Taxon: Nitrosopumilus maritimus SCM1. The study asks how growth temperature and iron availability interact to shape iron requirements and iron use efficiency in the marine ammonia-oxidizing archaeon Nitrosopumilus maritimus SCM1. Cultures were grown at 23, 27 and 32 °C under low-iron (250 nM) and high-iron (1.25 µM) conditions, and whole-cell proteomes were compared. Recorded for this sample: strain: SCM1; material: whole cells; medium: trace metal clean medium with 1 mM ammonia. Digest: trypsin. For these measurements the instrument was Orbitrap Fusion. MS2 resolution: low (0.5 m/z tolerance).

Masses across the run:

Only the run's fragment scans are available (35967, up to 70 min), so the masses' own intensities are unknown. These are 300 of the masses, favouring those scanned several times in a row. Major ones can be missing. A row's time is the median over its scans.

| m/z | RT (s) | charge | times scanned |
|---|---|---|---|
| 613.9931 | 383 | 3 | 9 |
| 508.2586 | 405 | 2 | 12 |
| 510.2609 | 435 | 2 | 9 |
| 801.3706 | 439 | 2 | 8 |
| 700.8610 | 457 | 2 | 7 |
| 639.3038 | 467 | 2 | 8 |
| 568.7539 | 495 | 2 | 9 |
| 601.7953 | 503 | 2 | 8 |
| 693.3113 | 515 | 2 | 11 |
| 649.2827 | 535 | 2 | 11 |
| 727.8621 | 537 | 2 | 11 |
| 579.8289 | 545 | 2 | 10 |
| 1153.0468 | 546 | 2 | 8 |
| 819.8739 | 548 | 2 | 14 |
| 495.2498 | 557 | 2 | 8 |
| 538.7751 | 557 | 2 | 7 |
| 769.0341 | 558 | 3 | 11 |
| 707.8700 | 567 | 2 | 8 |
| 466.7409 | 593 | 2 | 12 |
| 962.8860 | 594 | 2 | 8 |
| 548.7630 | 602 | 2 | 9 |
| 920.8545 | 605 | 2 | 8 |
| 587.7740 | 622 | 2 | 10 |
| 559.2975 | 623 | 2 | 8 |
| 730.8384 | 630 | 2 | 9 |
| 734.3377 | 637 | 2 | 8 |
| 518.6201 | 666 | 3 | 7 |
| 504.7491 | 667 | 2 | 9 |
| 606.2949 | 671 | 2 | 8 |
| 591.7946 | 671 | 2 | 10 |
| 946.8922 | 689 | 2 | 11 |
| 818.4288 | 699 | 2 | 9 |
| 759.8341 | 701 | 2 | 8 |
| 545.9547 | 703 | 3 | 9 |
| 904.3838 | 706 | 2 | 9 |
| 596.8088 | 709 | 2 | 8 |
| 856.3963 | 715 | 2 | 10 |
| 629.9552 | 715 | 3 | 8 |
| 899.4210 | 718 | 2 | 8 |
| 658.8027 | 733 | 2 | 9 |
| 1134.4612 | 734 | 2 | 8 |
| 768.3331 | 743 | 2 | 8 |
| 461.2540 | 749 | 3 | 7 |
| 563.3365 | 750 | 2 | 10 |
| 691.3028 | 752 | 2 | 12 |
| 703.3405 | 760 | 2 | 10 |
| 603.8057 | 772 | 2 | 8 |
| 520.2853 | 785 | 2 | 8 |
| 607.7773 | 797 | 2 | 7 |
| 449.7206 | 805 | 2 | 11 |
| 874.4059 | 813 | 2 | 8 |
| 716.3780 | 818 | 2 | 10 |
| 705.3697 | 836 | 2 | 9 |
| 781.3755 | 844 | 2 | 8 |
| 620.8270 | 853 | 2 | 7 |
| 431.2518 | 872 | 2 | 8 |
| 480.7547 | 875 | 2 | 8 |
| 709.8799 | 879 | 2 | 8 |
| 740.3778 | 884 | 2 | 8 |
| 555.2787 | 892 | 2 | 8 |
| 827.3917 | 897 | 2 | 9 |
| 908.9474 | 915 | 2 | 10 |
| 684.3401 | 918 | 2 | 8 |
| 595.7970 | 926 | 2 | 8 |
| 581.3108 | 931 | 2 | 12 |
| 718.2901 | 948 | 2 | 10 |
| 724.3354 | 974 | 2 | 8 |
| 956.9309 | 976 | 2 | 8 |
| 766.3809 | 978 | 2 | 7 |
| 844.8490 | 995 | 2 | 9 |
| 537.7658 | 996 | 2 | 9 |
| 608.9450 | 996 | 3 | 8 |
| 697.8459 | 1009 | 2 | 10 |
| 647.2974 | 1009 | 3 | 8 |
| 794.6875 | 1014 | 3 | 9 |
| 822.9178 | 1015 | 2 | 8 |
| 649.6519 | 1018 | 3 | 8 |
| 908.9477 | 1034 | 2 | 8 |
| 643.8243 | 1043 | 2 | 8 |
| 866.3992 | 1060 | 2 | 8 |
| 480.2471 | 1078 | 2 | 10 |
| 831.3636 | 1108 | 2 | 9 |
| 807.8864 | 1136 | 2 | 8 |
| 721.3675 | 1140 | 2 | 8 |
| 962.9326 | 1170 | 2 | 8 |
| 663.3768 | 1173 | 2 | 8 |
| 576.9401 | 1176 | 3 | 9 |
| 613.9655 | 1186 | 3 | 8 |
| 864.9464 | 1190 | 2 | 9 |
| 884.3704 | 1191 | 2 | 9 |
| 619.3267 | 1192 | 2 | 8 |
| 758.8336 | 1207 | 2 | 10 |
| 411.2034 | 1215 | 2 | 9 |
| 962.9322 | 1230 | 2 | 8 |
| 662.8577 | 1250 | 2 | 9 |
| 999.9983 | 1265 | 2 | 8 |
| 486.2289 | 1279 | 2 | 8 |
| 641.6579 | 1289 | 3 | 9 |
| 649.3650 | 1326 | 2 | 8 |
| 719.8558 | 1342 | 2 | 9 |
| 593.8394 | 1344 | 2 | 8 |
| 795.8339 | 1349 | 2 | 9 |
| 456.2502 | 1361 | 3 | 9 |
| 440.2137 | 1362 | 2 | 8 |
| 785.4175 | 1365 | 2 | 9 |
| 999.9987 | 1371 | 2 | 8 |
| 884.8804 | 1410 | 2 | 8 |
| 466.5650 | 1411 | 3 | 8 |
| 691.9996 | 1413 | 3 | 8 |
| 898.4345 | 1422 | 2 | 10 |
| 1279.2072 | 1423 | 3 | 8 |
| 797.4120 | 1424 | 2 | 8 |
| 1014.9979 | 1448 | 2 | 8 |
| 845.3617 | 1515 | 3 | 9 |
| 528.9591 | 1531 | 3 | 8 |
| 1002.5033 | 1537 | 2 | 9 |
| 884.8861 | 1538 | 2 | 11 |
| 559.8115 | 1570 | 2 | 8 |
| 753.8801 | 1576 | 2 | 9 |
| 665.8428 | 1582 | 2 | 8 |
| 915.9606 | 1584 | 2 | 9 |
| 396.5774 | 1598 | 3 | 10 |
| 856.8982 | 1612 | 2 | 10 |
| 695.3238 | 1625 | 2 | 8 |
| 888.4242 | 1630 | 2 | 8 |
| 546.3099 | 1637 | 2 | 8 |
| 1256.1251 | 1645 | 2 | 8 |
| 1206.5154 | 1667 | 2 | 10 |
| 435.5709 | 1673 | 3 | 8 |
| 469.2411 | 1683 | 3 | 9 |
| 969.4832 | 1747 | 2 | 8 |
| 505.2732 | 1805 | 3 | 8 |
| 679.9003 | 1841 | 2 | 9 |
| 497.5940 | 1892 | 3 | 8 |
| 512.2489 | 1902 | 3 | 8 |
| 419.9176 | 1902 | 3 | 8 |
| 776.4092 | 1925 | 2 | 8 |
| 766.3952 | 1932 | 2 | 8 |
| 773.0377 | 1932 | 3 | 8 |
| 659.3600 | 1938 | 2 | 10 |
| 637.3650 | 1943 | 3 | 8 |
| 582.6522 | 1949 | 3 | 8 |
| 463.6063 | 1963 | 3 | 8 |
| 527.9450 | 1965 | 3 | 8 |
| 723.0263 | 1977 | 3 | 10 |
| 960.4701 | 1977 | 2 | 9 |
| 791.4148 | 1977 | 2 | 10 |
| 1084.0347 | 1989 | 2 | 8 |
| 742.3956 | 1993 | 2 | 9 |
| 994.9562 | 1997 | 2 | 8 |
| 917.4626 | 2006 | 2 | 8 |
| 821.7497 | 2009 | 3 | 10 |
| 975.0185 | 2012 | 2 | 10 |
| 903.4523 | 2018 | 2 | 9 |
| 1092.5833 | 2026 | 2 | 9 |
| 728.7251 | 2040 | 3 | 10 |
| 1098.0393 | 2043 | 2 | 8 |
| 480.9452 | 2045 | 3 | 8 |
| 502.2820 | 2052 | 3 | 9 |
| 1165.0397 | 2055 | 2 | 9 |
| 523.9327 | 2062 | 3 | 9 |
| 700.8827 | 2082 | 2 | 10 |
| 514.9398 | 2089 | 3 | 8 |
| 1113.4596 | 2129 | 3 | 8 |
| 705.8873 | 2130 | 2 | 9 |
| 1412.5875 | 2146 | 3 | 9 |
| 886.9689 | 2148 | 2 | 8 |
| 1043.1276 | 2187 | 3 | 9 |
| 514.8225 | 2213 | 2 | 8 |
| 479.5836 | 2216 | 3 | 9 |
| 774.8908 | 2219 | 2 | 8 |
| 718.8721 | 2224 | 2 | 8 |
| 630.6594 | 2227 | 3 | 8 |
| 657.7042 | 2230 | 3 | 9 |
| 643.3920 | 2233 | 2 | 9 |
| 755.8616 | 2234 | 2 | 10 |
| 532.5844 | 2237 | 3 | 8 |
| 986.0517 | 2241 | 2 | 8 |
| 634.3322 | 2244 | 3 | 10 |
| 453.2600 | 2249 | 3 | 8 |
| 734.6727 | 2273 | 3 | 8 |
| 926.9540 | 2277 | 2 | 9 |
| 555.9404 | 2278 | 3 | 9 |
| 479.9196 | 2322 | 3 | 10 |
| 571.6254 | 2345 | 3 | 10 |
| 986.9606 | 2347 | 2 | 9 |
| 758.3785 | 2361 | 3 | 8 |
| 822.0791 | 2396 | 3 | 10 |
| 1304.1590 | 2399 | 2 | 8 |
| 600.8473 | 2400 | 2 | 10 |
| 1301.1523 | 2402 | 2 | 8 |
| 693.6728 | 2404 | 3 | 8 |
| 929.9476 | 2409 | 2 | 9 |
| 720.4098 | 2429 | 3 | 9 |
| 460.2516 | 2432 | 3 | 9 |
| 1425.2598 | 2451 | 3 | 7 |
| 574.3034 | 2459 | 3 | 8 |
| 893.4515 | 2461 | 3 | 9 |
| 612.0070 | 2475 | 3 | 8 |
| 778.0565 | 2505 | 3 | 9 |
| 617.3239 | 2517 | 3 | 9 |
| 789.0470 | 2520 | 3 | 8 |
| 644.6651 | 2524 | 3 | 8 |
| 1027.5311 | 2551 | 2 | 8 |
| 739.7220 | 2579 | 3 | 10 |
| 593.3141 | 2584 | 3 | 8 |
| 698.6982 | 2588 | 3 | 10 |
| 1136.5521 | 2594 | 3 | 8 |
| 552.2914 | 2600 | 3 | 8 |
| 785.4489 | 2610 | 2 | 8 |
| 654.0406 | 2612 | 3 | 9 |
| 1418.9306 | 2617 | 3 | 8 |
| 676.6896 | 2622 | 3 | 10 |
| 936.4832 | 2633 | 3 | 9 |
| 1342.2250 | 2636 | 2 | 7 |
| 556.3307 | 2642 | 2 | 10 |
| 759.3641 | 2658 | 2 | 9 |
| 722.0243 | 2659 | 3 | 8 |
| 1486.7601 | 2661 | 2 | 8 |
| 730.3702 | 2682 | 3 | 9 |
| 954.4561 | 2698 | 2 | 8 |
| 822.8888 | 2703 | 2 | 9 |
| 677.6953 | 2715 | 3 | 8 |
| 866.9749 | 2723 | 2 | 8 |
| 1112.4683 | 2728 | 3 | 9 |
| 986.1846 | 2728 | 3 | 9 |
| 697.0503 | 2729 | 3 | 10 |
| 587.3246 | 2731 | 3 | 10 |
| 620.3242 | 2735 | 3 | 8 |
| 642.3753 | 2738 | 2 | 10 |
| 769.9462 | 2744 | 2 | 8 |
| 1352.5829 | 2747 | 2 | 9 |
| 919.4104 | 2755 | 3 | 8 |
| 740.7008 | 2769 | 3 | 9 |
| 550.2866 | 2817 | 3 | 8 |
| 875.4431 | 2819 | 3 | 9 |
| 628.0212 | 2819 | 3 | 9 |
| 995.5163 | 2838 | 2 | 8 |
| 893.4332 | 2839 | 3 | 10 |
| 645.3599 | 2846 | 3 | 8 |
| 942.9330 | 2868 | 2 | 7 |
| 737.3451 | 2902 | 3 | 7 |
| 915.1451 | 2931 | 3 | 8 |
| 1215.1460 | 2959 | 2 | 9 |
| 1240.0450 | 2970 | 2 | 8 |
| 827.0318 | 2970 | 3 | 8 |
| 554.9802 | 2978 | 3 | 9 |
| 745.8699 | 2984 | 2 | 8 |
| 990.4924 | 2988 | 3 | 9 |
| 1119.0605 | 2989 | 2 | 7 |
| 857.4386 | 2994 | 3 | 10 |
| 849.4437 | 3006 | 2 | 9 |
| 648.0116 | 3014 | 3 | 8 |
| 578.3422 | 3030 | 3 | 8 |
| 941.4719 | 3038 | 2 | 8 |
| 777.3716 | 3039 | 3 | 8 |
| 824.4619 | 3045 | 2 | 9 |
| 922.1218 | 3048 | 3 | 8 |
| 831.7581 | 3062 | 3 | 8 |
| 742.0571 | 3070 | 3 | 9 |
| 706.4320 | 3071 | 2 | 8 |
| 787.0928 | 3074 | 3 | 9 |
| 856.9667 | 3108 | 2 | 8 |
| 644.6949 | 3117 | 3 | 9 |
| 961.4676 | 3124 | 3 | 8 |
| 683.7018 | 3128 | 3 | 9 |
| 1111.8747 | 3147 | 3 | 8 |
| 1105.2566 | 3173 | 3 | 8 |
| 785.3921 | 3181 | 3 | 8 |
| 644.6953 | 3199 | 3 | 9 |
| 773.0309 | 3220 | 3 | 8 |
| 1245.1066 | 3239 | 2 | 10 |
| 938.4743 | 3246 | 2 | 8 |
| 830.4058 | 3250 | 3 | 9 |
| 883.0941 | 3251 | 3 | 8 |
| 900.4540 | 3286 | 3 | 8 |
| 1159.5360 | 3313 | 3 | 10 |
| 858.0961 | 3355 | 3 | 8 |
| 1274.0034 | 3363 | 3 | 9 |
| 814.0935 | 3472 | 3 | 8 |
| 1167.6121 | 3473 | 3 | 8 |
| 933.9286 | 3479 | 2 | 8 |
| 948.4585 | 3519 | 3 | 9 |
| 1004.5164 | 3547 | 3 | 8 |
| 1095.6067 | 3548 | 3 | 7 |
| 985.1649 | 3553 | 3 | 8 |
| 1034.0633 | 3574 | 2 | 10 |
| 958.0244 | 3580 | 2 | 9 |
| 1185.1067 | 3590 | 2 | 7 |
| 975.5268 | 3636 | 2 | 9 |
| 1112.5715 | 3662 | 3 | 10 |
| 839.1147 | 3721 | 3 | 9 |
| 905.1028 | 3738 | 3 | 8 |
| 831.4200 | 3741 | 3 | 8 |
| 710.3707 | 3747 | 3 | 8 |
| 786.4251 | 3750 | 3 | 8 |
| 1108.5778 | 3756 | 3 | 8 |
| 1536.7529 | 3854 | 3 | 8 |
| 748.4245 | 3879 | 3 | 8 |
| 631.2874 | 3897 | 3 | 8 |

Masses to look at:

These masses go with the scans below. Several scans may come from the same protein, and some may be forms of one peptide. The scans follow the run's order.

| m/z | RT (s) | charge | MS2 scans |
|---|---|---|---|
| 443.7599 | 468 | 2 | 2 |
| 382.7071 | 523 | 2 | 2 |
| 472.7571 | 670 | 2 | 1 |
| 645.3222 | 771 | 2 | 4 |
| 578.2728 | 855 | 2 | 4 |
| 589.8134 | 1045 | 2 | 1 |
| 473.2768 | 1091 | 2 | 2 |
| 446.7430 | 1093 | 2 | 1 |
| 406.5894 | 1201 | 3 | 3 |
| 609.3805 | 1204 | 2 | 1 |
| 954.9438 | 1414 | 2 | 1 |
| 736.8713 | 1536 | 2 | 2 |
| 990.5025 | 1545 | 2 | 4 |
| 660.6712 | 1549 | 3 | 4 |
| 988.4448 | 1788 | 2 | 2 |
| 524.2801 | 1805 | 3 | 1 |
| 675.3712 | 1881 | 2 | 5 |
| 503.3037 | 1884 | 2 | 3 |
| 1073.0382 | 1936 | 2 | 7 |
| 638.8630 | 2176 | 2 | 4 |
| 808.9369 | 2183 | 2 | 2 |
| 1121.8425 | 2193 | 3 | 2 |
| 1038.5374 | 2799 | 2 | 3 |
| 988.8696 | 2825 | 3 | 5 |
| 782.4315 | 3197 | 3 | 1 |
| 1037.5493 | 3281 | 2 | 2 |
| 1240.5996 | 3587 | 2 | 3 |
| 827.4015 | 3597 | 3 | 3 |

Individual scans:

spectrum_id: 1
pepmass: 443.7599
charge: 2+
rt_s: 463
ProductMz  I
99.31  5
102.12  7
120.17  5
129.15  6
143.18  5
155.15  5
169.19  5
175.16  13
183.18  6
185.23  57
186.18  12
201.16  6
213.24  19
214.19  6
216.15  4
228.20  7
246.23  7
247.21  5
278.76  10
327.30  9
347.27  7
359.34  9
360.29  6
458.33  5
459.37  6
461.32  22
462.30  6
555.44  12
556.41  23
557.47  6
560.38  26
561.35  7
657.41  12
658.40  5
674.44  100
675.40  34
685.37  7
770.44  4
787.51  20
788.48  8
Interpreted peaks: y6 = 674.44, a2 = 185.23, y6 M+1 = 675.40, y5 = 560.38, y4 = 461.32, y7 = 787.51, b2 = 213.24, y1 = 175.16, y6-17 = 657.41, b3 = 327.30, y7 M+1 = 788.48, y2 = 246.23, y3 = 347.27, y2-18 = 228.20, y5 M+1 = 561.35, y4 M+1 = 462.30, y6-17 M+1 = 658.40, y7-17 = 770.44
Suggested sequence: VLNVNTAR
P(correct): 99%
Protein: Large ribosomal subunit protein uL23 (rpl23, A9A5J2)

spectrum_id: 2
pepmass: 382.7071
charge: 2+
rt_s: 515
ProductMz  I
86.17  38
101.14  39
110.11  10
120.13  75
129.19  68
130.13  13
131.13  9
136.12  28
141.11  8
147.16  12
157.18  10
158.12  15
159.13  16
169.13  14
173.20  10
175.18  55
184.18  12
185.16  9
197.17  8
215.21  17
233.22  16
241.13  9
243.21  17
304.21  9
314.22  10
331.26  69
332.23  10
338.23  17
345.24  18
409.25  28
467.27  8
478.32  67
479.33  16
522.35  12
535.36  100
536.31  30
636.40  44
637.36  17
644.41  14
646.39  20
Interpreted peaks: y5 = 535.36, Imm-F = 120.13, y3 = 331.26, b2 = 129.19, y4 = 478.32, y1 = 175.18, y6 = 636.40, a2 = 101.14, y5 M+1 = 536.31, y6 M+1 = 637.36, y4 M+1 = 479.33, y1-17 = 158.12, y1-18 = 157.18, y3-17 = 314.22
Suggested sequence: GATGFGVR
P(correct): 99%
Protein: Probable cytosol aminopeptidase (pepA, A9A408)

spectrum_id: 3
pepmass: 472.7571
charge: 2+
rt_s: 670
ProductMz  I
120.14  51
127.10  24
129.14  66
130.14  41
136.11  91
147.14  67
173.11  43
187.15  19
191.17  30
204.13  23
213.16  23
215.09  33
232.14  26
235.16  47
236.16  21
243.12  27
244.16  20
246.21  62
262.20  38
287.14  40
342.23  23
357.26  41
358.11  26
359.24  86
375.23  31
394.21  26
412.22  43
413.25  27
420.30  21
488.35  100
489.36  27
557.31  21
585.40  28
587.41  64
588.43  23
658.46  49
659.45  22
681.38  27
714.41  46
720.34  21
Interpreted peaks: y4 = 488.35, y1 = 147.14, y1-18 = 129.14, y5 = 587.41, y2 = 246.21, y6 = 658.46, b2 = 173.11, b3 = 287.14, y3 = 375.23, b7-18 = 681.38, y4 M+1 = 489.36, y5 M+1 = 588.43, y6 M+1 = 659.45
Suggested sequence: DGNAVIEVK
P(correct): 99%
Protein: Glutamyl-tRNA(Gln) amidotransferase subunit E (gatE, A9A138)

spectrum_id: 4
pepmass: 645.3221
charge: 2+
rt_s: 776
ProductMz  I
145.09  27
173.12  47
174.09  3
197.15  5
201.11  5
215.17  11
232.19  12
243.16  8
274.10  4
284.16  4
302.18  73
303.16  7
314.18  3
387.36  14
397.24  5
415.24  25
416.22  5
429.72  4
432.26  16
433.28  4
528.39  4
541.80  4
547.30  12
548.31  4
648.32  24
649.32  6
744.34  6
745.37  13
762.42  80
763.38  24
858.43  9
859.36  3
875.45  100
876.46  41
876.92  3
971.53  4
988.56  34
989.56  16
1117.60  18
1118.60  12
Interpreted peaks: y8 = 875.45, y7 = 762.42, b3 = 302.18, b2 = 173.12, y8 M+1 = 876.46, y9 = 988.56, a2 = 145.09, b4 = 415.24, y6 = 648.32, y7 M+1 = 763.38, y10 = 1117.60, y9 M+1 = 989.56, y4 = 432.26, a4 = 387.36, y7-17 = 745.37, y2 = 232.19, y10 M+1 = 1118.60, y5 = 547.30, y2-17 = 215.17, b8 = 858.43, y6 M+1 = 649.32, y7-18 = 744.34, b4-18 = 397.24, b4 M+1 = 416.22, y9-17 = 971.53, y4 M+1 = 433.28, a3 = 274.10, b3-18 = 284.16, b5 = 528.39, y5 M+1 = 548.31, b8 M+1 = 859.36
Suggested sequence: TAEILNTDAEGR
P(correct): 99%
Protein: Probable cytosol aminopeptidase (pepA, A9A408)

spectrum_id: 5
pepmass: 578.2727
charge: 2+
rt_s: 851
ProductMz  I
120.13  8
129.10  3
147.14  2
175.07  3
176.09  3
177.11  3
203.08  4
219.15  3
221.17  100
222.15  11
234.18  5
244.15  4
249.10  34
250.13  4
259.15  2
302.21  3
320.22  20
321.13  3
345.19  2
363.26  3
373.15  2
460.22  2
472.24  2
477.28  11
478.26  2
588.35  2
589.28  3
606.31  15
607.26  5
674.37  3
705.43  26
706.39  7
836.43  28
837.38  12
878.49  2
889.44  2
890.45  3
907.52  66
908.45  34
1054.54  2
Interpreted peaks: a2 = 221.17, y8 = 907.52, y8 M+1 = 908.45, b2 = 249.10, y7 = 836.43, y6 = 705.43, b3 = 320.22, y5 = 606.31, y7 M+1 = 837.38, y4 = 477.28, Imm-F = 120.13, y6 M+1 = 706.39, y2 = 234.18, y5 M+1 = 607.26, b3-18 = 302.21, y8-17 = 890.45, y3 = 363.26, y1-18 = 129.10, y5-17 = 589.28, y8-18 = 889.44, y4 M+1 = 478.26, y5-18 = 588.35, y4-17 = 460.22, y3-18 = 345.19, y1 = 147.14, y9 = 1054.54
Suggested sequence: TFAMVENESK
P(correct): 99%
Protein: Large ribosomal subunit protein uL23 (rpl23, A9A5J2)

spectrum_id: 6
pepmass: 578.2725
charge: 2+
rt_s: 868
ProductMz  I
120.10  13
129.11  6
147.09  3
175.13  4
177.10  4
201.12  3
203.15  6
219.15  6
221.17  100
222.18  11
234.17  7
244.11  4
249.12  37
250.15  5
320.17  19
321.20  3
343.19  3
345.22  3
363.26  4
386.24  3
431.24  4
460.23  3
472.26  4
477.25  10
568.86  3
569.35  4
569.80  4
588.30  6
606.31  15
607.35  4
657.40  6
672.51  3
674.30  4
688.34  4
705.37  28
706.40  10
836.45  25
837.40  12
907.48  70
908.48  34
Same precursor as scan 5 and at about the same time. Recurring here: that scan's y1, y2, y3, y4, y5, y6, y7 and y8.
Interpreted peaks: a2 = 221.17, y8 = 907.48, b2 = 249.12, y8 M+1 = 908.48, y6 = 705.37, y7 = 836.45, b3 = 320.17, y5 = 606.31, Imm-F = 120.10, y7 M+1 = 837.40, y4 = 477.25, y6 M+1 = 706.40, y2 = 234.17, y5-18 = 588.30, y1-18 = 129.11, y6-17 = 688.34, precursor-18(2+) = 569.35, y3 = 363.26, y5 M+1 = 607.35, y3-18 = 345.22, y1 = 147.09, y4-17 = 460.23
Suggested sequence: TFAMVENESK
P(correct): 99%
Protein: Large ribosomal subunit protein uL23 (rpl23, A9A5J2)

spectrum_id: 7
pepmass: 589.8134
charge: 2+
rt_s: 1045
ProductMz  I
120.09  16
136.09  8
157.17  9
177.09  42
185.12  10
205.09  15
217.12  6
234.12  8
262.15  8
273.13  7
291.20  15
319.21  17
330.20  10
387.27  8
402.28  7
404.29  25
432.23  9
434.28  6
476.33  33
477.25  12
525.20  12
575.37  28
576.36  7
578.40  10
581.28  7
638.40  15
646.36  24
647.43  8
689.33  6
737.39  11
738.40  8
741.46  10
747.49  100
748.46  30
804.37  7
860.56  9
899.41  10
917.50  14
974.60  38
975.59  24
Interpreted peaks: y8 = 747.49, a2 = 177.09, y11 = 974.60, y5 = 476.33, y8 M+1 = 748.46, y6 = 575.37, a5 = 404.29, y7 = 646.36, y11 M+1 = 975.59, b4 = 319.21, Imm-F = 120.09, y3 = 291.20, b2 = 205.09, y10 = 917.50, y5 M+1 = 477.25, b5 = 432.23, y9 = 860.56, b3 = 262.15, y7 M+1 = 647.43, y3-18 = 273.13, y4-17 = 402.28, y2-17 = 217.12
Suggested sequence: GFGGITAVGQGSK
P(correct): 99%
Protein: Probable cytosol aminopeptidase (pepA, A9A408)

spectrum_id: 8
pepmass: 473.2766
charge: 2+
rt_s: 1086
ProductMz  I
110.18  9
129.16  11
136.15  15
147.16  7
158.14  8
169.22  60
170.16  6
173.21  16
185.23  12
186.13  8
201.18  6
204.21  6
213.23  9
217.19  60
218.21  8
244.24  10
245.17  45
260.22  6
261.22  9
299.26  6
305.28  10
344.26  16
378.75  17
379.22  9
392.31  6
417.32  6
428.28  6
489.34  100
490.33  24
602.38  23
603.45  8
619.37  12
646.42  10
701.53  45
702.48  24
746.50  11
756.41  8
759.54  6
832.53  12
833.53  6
Interpreted peaks: y5 = 489.34, a2 = 217.19, b2 = 245.17, y7 = 701.53, y5 M+1 = 490.33, y7 M+1 = 702.48, y6 = 602.38, b3 = 344.26, y8 = 832.53, y1-18 = 129.16, y3 = 305.28, y6 M+1 = 603.45, y1 = 147.16, y4 = 392.31, y2 = 204.21, y8 M+1 = 833.53
Suggested sequence: LMVIPSTGK
P(correct): 99%
Protein: Probable cytosol aminopeptidase (pepA, A9A408)

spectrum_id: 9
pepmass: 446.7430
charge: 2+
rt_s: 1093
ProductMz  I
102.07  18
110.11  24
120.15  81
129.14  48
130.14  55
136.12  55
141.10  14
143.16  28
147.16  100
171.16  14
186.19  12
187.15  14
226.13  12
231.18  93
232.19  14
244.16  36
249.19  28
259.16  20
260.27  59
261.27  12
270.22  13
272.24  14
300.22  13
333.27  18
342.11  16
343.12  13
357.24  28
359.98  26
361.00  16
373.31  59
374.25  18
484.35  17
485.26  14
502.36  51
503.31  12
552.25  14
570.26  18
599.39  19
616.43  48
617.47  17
Interpreted peaks: y1 = 147.16, Imm-F = 120.15, y2 = 260.27, y3 = 373.31, y1-17 = 130.14, y4 = 502.36, y1-18 = 129.14, y5 = 616.43, a2 = 249.19, b2-18 = 259.16, y5-17 = 599.39, a1 = 102.07, y4-18 = 484.35, y5 M+1 = 617.47, y4 M+1 = 503.31
Suggested sequence: EFNEIIK
P(correct): 99%
Protein: Uncharacterized protein (Nmar_1189, A9A5T0)

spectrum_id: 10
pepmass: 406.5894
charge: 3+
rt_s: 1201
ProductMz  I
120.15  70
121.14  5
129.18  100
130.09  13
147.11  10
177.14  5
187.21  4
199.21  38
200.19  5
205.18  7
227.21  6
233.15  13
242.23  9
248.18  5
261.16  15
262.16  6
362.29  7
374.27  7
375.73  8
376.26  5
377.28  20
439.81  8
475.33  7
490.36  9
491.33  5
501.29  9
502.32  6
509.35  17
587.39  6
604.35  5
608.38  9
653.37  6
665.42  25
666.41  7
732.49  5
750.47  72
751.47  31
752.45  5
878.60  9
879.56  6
Interpreted peaks: y1-18 = 129.18, y6 = 750.47, a2 = 199.21, y6 M+1 = 751.47, y3 = 377.28, y1 = 147.11, y7 = 878.60, y4 = 490.36, y7(2+) = 439.81, y6(2+) = 375.73, b2 = 227.21, y7 M+1 = 879.56, y5 = 653.37, y6-18 = 732.49
Suggested sequence: IILKPYITEK
P(correct): 99%
Protein: Large ribosomal subunit protein uL23 (rpl23, A9A5J2)

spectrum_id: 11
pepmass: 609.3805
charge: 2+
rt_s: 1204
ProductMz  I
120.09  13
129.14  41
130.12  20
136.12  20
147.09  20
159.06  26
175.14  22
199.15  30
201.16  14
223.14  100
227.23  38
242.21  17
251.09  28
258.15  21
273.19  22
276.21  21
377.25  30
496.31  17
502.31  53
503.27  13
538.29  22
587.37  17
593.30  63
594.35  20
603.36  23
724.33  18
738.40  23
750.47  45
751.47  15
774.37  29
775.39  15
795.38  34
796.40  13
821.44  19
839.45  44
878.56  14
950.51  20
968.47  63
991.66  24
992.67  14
Same neutral mass as scan 10, at another charge and at about the same time. The peaks in common include that scan's b2, y1, y3, y6 and y7.
Interpreted peaks: y6 = 750.47, y1-18 = 129.14, b2 = 227.23, y3 = 377.25, a2 = 199.15, y8 = 991.66, y2-18 = 258.15, y2 = 276.21, y1 = 147.09, Imm-Y = 136.12, y8(2+) = 496.31, y6 M+1 = 751.47, y8 M+1 = 992.67, y7 = 878.56
Suggested sequence: IILKPYITEK
P(correct): 99%
Protein: Large ribosomal subunit protein uL23 (rpl23, A9A5J2)

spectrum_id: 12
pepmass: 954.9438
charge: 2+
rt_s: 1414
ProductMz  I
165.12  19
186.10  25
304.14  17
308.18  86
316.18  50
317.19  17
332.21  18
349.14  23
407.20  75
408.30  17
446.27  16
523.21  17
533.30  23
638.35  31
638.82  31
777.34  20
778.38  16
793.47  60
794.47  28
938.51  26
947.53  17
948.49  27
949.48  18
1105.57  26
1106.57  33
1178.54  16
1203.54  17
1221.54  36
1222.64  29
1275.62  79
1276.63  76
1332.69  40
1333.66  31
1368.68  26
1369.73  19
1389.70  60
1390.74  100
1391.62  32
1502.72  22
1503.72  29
Interpreted peaks: b2 = 308.18, y11 = 1275.62, y11 M+1 = 1276.63, b3 = 407.20, y13 = 1389.70, y7 = 793.47, y12 = 1332.69, y11(2+) = 638.35, y12 M+1 = 1333.66, y7 M+1 = 794.47, y5 = 533.30, y14 = 1502.72, y3 = 332.21, b3 M+1 = 408.30, y4 = 446.27, y10 = 1178.54
Suggested sequence: FC[Carbamidomethyl]VIGGPPC[Carbamidomethyl]QPYSNANK
P(correct): 99%
Protein: DNA (cytosine-5-)-methyltransferase (Nmar_1473, A9A4R5)

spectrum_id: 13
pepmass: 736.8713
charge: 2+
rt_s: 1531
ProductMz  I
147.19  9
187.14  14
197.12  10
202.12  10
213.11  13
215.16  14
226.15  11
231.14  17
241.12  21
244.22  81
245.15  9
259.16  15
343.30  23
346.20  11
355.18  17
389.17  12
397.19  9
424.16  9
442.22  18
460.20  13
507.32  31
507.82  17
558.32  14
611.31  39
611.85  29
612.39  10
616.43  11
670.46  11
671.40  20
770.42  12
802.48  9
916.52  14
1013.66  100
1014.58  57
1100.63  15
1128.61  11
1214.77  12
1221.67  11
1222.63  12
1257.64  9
Interpreted peaks: y9 = 1013.66, y2 = 244.22, y9 M+1 = 1014.58, y9(2+) = 507.32, y3 = 343.30, b2-18 = 241.12, b4-18 = 442.22, b3-18 = 355.18, a2 = 231.14, b2 = 259.16, y10 = 1100.63, y8 = 916.52, b4 = 460.20, y11 = 1214.77, y6 = 670.46, y2-18 = 226.15, y1 = 147.19
Suggested sequence: EENSPDMTIIVPK
P(correct): 99%
Protein: Probable cytosol aminopeptidase (pepA, A9A408)

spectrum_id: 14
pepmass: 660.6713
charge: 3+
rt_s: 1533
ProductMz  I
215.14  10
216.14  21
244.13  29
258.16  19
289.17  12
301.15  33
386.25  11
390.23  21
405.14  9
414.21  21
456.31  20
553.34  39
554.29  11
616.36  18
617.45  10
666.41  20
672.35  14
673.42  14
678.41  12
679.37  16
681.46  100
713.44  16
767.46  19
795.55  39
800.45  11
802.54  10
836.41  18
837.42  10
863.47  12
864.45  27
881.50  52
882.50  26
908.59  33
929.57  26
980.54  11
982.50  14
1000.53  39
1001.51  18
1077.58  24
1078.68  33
Interpreted peaks: y7 = 881.50, b10 = 1000.53, y4 = 553.34, b17-18(2+) = 908.59, b6(2+) = 301.15, y7-17 = 864.45, y7 M+1 = 882.50, b9 = 929.57, y3 = 390.23, y5 = 666.41, b9-18(2+) = 456.31, y6 = 767.46, y2-18 = 258.16, b10 M+1 = 1001.51, b7 = 713.44, b10-18 = 982.50, y7-18 = 863.47, y8 = 980.54, b8 = 800.45, y4 M+1 = 554.29
Suggested sequence: SASKPEISEAVNTLYNEK
P(correct): 99%
Protein: Large ribosomal subunit protein uL23 (rpl23, A9A5J2)

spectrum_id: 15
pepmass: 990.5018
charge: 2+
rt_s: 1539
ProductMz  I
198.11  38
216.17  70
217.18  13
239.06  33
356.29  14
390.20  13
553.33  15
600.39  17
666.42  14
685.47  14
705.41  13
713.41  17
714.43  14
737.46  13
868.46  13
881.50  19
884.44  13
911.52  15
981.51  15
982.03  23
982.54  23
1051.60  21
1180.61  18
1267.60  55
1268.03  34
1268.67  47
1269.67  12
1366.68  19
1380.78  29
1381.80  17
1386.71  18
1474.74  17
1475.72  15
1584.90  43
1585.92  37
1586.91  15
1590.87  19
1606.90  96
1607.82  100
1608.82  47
The same neutral mass as scan 14, at another charge and at about the same time. The peaks in common include scan 14's b7, y3, y4, y5 and y7.
Interpreted peaks: y14 M+1 = 1607.82, y14 = 1606.90, y11 = 1267.60, y12 = 1380.78, b10-18 = 982.54, y9 = 1051.60, y7 = 881.50, b15 = 1590.87, y10 = 1180.61, b6 = 600.39, b7 = 713.41, y12 M+1 = 1381.80, b9-18 or y16(2+) = 911.52, y4 = 553.33, precursor-18(2+) = 981.51, a7 = 685.47, y5 = 666.42, b4-18 = 356.29, y3 = 390.20
Suggested sequence: SASKPEISEAVNTLYNEK
P(correct): 99%
Protein: Large ribosomal subunit protein uL23 (rpl23, A9A5J2)

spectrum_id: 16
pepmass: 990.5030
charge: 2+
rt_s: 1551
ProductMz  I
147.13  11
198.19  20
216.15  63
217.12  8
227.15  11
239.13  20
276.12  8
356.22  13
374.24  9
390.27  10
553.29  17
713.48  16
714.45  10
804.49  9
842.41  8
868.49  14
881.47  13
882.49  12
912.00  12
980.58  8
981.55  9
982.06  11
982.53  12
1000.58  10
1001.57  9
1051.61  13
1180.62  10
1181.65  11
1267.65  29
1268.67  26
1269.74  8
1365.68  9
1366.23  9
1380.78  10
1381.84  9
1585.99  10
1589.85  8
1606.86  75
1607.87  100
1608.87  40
Same neutral mass as scan 14, at another charge and at about the same time. Shared peaks include that scan's b7, b10, y3, y4, y7 and y8.
Interpreted peaks: y14 = 1606.86, y11 = 1267.65, y11 M+1 = 1268.67, y4 = 553.29, b7 = 713.48, b4-18 = 356.22, y7 = 881.47, y9 = 1051.61, b10-18 = 982.53, y1 = 147.13, y12 = 1380.78, y10 = 1180.62, b10 = 1000.58, y3 = 390.27, b7 M+1 = 714.45, y12 M+1 = 1381.84, b4 = 374.24, precursor-18(2+) = 981.55, y8 = 980.58, y14-17 = 1589.85, y2 = 276.12
Suggested sequence: SASKPEISEAVNTLYNEK
P(correct): 99%
Protein: Large ribosomal subunit protein uL23 (rpl23, A9A5J2)

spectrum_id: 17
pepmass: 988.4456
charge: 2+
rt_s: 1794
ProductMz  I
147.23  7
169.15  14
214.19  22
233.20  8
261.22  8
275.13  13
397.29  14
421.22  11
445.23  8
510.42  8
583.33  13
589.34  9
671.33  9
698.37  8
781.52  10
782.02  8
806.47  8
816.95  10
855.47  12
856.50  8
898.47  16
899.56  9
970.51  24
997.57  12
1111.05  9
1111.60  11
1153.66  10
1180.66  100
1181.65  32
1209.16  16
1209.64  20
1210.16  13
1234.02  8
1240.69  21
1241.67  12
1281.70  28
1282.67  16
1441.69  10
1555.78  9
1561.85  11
Interpreted peaks: y10 = 1180.66, y10 M+1 = 1181.65, y11 = 1281.70, y8 = 970.51, y11 M+1 = 1282.67, y7 = 855.47, b3 = 421.22, y12 = 1441.69, y13 = 1555.78, y4 = 510.42, a2 = 233.20, y7 M+1 = 856.50, b2 = 261.22, y1 = 147.23
Suggested sequence: LFC[Carbamidomethyl]NC[Carbamidomethyl]TPIDTDEYSIK
P(correct): 99%
Protein: Glutamyl-tRNA(Gln) amidotransferase subunit E (gatE, A9A138)

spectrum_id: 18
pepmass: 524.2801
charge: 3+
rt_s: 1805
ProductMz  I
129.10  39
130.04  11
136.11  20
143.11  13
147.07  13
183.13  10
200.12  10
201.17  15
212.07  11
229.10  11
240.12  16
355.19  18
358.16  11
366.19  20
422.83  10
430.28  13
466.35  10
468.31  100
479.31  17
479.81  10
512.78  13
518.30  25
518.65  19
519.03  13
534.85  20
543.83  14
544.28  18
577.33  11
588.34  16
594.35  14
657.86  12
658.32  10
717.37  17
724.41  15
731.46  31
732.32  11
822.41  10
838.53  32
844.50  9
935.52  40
Interpreted peaks: b4-17 = 468.31, y1-18 or b2(2+) = 129.10, y6 = 731.46, precursor-18(3+) = 518.30, y6(2+) = 366.19, b3-17 or b6-18(2+) = 355.19, y8(2+) = 479.31, b2-17 = 240.12, y9(2+) = 543.83, y5 = 594.35, y1 = 147.07, y11(2+) = 657.86, y6 M+1 = 732.32, y5-17 = 577.33, a2 = 229.10, y7(2+) = 422.83, b7-18 = 822.41, y4 = 466.35, y7 = 844.50
Suggested sequence: QQDLELLHQFATK
P(correct): 99%
Protein: DOT1 domain-containing protein (Nmar_0563, A9A246)

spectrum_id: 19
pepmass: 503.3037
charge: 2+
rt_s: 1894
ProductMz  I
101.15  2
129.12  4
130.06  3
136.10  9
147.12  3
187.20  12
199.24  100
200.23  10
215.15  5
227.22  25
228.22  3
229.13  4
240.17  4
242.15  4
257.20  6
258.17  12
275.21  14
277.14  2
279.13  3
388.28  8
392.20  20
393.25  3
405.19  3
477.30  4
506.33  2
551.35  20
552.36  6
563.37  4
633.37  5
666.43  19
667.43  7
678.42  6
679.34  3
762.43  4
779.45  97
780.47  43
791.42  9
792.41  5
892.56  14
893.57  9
Interpreted peaks: a2 = 199.24, y6 = 779.45, y6 M+1 = 780.47, b2 = 227.22, y4 = 551.35, y5 = 666.43, y7 = 892.56, y2 = 275.21, y2-17 = 258.17, Imm-Y = 136.10, y7 M+1 = 893.57, y3 = 388.28, y5 M+1 = 667.43, y2-18 = 257.20, y4 M+1 = 552.36, y1-18 = 129.12, y6-17 = 762.43, y1 = 147.12
Suggested sequence: LILDYLQK
P(correct): 99%
Protein: Probable cytosol aminopeptidase (pepA, A9A408)

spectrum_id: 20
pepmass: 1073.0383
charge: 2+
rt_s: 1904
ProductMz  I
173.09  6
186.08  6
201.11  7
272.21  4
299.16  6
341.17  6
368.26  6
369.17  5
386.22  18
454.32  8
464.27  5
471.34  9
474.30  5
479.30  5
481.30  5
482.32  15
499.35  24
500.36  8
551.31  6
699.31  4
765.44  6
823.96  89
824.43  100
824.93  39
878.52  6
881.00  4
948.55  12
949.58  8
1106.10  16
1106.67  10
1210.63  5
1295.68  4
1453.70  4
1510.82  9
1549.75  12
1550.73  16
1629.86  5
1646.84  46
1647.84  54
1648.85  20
Interpreted peaks: y15(2+) = 823.96, y15 M+1 = 1647.84, y15 = 1646.84, b5 = 499.35, b4 = 386.22, b5-17 = 482.32, y14 = 1549.75, y9 = 948.55, a5 = 471.34, b5 M+1 = 500.36, y9 M+1 = 949.58, b4-18 = 368.26, a2 = 173.09, b5-18 = 481.30, y4 = 479.30, y15-17 = 1629.86, b3 = 272.21
Suggested sequence: SIANLPPNEC[Carbamidomethyl]TPSTLANFAK
P(correct): 90%
Protein: Probable cytosol aminopeptidase (pepA, A9A408)

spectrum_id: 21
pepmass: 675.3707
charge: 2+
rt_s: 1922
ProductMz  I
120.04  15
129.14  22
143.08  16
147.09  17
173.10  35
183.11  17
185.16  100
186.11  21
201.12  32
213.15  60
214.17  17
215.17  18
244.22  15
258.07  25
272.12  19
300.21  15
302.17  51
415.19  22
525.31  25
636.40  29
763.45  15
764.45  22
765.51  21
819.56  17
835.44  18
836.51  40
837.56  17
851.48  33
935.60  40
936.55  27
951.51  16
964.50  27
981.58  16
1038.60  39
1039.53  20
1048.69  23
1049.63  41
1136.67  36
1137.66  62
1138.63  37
Interpreted peaks: b3 = 302.17, y8 = 836.51, y9 = 935.60, b2 = 173.10, y6 = 636.40, y9 M+1 = 936.55, y10 = 1048.69, b4 = 415.19, y1-18 = 129.14, y8 M+1 = 837.56, y8-17 = 819.56, y1 = 147.09, Imm-F = 120.04
Suggested sequence: TAEIVAEGAIFTK
P(correct): 99%
Protein: Probable cytosol aminopeptidase (pepA, A9A408)

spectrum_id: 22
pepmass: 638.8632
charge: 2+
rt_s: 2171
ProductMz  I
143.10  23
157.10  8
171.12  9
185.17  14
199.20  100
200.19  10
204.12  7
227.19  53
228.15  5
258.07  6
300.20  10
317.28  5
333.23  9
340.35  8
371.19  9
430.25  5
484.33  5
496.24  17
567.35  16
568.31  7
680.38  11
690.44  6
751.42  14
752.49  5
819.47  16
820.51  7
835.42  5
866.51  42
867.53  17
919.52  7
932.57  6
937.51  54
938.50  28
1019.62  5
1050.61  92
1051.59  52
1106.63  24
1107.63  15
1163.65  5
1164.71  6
Interpreted peaks: a2 = 199.20, y10 = 1050.61, y9 = 937.51, b2 = 227.19, y10 M+1 = 1051.59, y8 = 866.51, y9 M+1 = 938.50, y4 = 496.24, y8 M+1 = 867.53, y5 = 567.35, y7 = 751.42, y6 = 680.38, y3 = 333.23, b3 = 340.35, y9-18 = 919.52, y5 M+1 = 568.31, y2-18 = 258.07, y7 M+1 = 752.49, y11 = 1163.65
Suggested sequence: LILADALAYGEK
P(correct): 99%
Protein: Probable cytosol aminopeptidase (pepA, A9A408)

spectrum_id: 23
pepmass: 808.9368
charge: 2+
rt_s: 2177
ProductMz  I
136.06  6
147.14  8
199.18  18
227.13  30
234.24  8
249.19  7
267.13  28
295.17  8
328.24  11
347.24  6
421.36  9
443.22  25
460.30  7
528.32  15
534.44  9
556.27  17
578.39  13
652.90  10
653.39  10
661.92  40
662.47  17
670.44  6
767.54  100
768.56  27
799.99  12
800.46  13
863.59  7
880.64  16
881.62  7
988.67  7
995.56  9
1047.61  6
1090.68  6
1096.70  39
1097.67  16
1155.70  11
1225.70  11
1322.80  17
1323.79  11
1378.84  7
Interpreted peaks: y7 = 767.54, y12(2+) = 661.92, y10 = 1096.70, a2 = 267.13, y7 M+1 = 768.56, y4-17 = 443.22, y12 = 1322.80, y10 M+1 = 1097.67, y8 = 880.64, precursor-18(2+) = 799.99, y11 = 1225.70, y12 M+1 = 1323.79, y12-18(2+) = 652.90, y9 = 995.56, b2 = 295.17, y2 = 234.24, y1 = 147.14, y8 M+1 = 881.62, y4 = 460.30, y8-17 = 863.59, y6 = 670.44, Imm-Y = 136.06, y3 = 347.24
Suggested sequence: MYPETDIPPIIISK
P(correct): 99%
Protein: Glutamyl-tRNA(Gln) amidotransferase subunit E (gatE, A9A138)

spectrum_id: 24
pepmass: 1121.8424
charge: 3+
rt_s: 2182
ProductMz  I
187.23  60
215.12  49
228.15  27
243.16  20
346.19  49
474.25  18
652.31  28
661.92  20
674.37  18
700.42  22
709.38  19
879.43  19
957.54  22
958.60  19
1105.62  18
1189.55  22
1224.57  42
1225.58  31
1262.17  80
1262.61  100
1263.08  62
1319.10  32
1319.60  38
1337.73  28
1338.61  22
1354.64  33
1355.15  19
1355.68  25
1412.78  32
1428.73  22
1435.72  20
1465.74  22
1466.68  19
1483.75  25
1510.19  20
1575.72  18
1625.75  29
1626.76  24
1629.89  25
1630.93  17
Interpreted peaks: y22(2+) = 1262.17, a2 = 187.23, b3 = 346.19, b2 = 215.12, b11-17 = 1224.57, y24(2+) = 1354.64, y23(2+) = 1319.10, b11-17 M+1 = 1225.58, b6-18 = 709.38, y19(2+) = 1105.62
Suggested sequence: TIMYFANPESSC[Carbamidomethyl]LVEQDEEPPHELDVDAK
P(correct): 90%
Protein: Glutamyl-tRNA(Gln) amidotransferase subunit E (gatE, A9A138)

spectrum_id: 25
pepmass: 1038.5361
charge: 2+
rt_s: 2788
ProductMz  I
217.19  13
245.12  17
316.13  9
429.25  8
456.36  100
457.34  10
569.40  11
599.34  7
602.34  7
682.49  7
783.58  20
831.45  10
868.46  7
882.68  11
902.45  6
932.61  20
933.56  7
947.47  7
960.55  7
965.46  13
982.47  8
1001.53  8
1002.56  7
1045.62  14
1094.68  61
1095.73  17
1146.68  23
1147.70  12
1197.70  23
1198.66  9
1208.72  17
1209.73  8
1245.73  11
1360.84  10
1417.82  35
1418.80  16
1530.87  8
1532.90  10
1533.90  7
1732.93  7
Interpreted peaks: y4 = 456.36, y11-17 = 1197.70, y7-18 = 783.58, b9-18 = 1045.62, b17(2+) or y17(2+) = 965.46, y5 = 569.40, y4 M+1 = 457.34, y11-17 M+1 = 1198.66
Suggested sequence: FKAEKEENSPDMTIIVPK
P(correct): 60%
Runners-up: other (prob. 40%)
Protein: Probable cytosol aminopeptidase (pepA, A9A408), if the peptide is right

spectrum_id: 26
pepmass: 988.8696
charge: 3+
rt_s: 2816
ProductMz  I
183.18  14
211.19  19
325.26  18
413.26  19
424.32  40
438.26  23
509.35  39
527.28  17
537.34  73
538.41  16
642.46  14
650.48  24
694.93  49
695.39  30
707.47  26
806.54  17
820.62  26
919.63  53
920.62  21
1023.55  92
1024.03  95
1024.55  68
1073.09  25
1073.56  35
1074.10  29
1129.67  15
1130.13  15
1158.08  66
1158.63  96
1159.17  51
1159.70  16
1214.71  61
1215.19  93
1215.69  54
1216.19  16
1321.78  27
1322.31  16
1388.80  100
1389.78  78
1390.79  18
Interpreted peaks: y13 = 1388.80, y19(2+) = 1023.55, y13 M+1 = 1389.78, b5 = 537.34, y22(2+) = 1158.08, y23(2+) = 1214.71, b9 = 919.63, y13(2+) = 694.93, b7 = 707.47, b8 = 820.62, y20(2+) = 1073.09, b6 = 650.48, b4 = 438.26, b9 M+1 = 920.62, b2 = 211.19, y5-18 = 527.28, b5 M+1 = 538.41, y21(2+) = 1129.67, a2 = 183.18, y6 = 642.46
Suggested sequence: LPINVIGIVPSVENMPGGESYRPGDIIK
P(correct): 90%
Protein: Probable cytosol aminopeptidase (pepA, A9A408)

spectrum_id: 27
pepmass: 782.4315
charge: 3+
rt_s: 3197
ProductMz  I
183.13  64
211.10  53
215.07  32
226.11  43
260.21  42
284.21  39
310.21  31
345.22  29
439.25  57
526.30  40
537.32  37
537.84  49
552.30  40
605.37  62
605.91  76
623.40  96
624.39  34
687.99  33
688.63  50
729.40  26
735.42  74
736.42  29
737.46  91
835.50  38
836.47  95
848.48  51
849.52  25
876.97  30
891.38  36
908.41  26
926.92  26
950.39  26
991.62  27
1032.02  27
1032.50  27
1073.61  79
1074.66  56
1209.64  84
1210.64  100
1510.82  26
Interpreted peaks: y5 = 623.40, y7 = 836.47, y6 = 737.46, y10 = 1209.64, y10(2+) = 605.37, y2 = 260.21, y4 = 526.30, b3 = 284.21, b8 = 835.50, y5 M+1 = 624.39, y15(2+) = 876.97, y18(2+) = 1032.02, y16(2+) = 926.92, y13 = 1510.82
Suggested sequence: LGIPLVEIATEPFEVNPHEIK
P(correct): 99%
Protein: Glutamyl-tRNA(Gln) amidotransferase subunit E (gatE, A9A138)

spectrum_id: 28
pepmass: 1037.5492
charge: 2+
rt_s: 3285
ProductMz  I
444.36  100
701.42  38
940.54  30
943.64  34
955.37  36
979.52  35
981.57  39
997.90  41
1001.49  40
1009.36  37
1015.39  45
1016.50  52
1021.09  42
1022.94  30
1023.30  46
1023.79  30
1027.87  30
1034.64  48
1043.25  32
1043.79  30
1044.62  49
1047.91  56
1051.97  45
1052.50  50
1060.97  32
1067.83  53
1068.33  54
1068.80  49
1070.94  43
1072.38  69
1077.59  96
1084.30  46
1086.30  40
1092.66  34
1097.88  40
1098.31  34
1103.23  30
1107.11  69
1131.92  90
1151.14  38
Interpreted peaks: y4 = 444.36, y7 = 701.42
Suggested sequence: IPVSC[Carbamidomethyl]DNLFDVISGLPSIK
P(correct): 60%
Runners-up: other (prob. 40%)
Protein: DNA (cytosine-5-)-methyltransferase (Nmar_1473, A9A4R5), if the peptide is right

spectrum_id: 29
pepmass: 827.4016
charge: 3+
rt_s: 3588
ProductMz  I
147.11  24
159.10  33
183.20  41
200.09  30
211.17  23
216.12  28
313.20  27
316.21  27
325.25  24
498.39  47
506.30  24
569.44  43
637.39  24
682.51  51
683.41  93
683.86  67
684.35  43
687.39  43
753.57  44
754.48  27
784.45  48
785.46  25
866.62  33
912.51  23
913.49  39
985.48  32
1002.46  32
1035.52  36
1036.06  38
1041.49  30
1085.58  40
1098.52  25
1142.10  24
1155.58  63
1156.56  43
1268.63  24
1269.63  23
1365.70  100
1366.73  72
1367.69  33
Interpreted peaks: y11 = 1365.70, y11(2+) = 683.41, y11 M+1 = 1366.73, y9 = 1155.58, y6 = 784.45, b6 = 687.39, y9 M+1 = 1156.56, y7 = 913.49, Imm-W = 159.10, b8-17 = 985.48, b8 = 1002.46, y8 = 1041.49, b2 = 216.12, b9-17 = 1098.52, y6 M+1 = 785.46, y5 = 637.39, y4 = 506.30, y10 = 1268.63, y1 = 147.11, y10 M+1 = 1269.63
Suggested sequence: NTTEQIWELPLNQEFMDMIK
P(correct): 99%
Protein: Probable cytosol aminopeptidase (pepA, A9A408)

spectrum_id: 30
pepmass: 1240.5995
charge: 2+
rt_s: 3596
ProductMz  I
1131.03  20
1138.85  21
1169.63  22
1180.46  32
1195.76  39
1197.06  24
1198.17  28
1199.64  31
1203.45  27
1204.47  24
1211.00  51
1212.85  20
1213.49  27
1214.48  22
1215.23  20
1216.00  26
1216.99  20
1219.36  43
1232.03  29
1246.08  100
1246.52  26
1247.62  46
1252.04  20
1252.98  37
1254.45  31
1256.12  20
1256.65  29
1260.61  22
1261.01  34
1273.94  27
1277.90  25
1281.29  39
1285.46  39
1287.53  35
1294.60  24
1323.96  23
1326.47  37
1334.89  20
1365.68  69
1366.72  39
Interpreted peaks: y11 = 1365.68, y11 M+1 = 1366.72
Suggested sequence: NTTEQIWELPLNQEFMDMIK
P(correct): 60%
Runners-up: other (prob. 40%)
Protein: Probable cytosol aminopeptidase (pepA, A9A408), if the peptide is right

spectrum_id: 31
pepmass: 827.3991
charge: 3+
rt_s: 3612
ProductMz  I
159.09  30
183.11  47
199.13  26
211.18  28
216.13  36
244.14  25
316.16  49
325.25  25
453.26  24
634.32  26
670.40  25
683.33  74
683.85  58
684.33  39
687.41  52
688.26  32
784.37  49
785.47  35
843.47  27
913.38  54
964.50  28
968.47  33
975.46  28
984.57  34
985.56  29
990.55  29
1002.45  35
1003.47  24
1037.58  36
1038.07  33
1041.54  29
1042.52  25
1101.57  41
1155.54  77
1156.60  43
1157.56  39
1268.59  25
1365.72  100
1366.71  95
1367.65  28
Same precursor as scan 29 and at about the same time. Shared peaks include scan 29's b8, y6, y7, y8, y9, y10, y11 and y11(2+).
Interpreted peaks: y11 = 1365.72, y11 M+1 = 1366.71, y9 = 1155.54, y11(2+) = 683.33, y7 = 913.38, b6 = 687.41, y6 = 784.37, y9 M+1 = 1156.60, b2 = 216.13, b8 = 1002.45, Imm-W = 159.09, y8 = 1041.54, b2-17 = 199.13, y10 = 1268.59, b6-17 = 670.40, b8 M+1 = 1003.47
Suggested sequence: NTTEQIWELPLNQEFMDMIK
P(correct): 90%
Protein: Probable cytosol aminopeptidase (pepA, A9A408)

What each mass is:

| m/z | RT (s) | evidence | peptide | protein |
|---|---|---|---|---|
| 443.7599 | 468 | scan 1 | VLNVNTAR | rpl23 |
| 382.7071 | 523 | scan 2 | GATGFGVR | pepA |
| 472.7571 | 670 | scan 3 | DGNAVIEVK | gatE |
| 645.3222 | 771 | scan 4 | TAEILNTDAEGR | pepA |
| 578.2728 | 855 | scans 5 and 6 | TFAMVENESK | rpl23 |
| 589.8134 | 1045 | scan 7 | GFGGITAVGQGSK | pepA |
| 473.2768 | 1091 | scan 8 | LMVIPSTGK | pepA |
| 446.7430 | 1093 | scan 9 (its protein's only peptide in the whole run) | EFNEIIK | Uncharacterized protein (A9A5T0) (rests on one peptide) |
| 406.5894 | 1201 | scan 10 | IILKPYITEK | rpl23 |
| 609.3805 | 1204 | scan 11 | IILKPYITEK | rpl23 |
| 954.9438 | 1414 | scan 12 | FC[Carbamidomethyl]VIGGPPC[Carbamidomethyl]QPYSNANK | DNA (cytosine-5-)-methyltransferase (A9A4R5) |
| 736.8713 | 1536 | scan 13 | EENSPDMTIIVPK | pepA |
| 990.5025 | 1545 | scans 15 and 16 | SASKPEISEAVNTLYNEK | rpl23 |
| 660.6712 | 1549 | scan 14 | SASKPEISEAVNTLYNEK | rpl23 |
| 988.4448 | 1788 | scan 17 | LFC[Carbamidomethyl]NC[Carbamidomethyl]TPIDTDEYSIK | gatE |
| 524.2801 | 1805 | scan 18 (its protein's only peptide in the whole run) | QQDLELLHQFATK | DOT1 domain-containing protein (A9A246) (rests on one peptide) |
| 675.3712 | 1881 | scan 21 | TAEIVAEGAIFTK | pepA |
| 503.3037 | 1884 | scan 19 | LILDYLQK | pepA |
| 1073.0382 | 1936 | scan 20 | SIANLPPNEC[Carbamidomethyl]TPSTLANFAK | pepA |
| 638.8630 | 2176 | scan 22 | LILADALAYGEK | pepA |
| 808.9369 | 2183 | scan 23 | MYPETDIPPIIISK | gatE |
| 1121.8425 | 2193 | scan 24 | TIMYFANPESSC[Carbamidomethyl]LVEQDEEPPHELDVDAK | gatE |
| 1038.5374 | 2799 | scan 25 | FKAEKEENSPDMTIIVPK (uncertain) | pepA, if the peptide is right |
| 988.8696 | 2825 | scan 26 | LPINVIGIVPSVENMPGGESYRPGDIIK | pepA |
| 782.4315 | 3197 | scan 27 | LGIPLVEIATEPFEVNPHEIK | gatE |
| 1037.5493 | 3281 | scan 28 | IPVSC[Carbamidomethyl]DNLFDVISGLPSIK (uncertain) | DNA (cytosine-5-)-methyltransferase (A9A4R5), if the peptide is right |
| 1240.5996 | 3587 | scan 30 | NTTEQIWELPLNQEFMDMIK (uncertain) | pepA, if the peptide is right |
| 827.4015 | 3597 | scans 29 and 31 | NTTEQIWELPLNQEFMDMIK | pepA |

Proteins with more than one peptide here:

- Scans 1, 5, 6, 10, 11, 14, 15 and 16: 4 peptides of Large ribosomal subunit protein uL23 (rpl23, A9A5J2). These scans cover residues 9-28 and 36-61 of its 88 residues.
- Scans 2, 4, 7, 8, 13, 19, 20, 21, 22, 26, 29 and 31: 11 peptides of Probable cytosol aminopeptidase (pepA, A9A408). These scans cover residues 54-62, 141-153, 163-195, 216-228, 295-322, 328-351, 396-415 and 472-487 of its 488 residues. Scans 25 and 30 may belong here too.
- Scans 3, 17, 23, 24 and 27: 5 peptides of Glutamyl-tRNA(Gln) amidotransferase subunit E (gatE, A9A138). These scans cover residues 27-42, 70-98, 180-200, 233-241 and 430-443 of its 634 residues.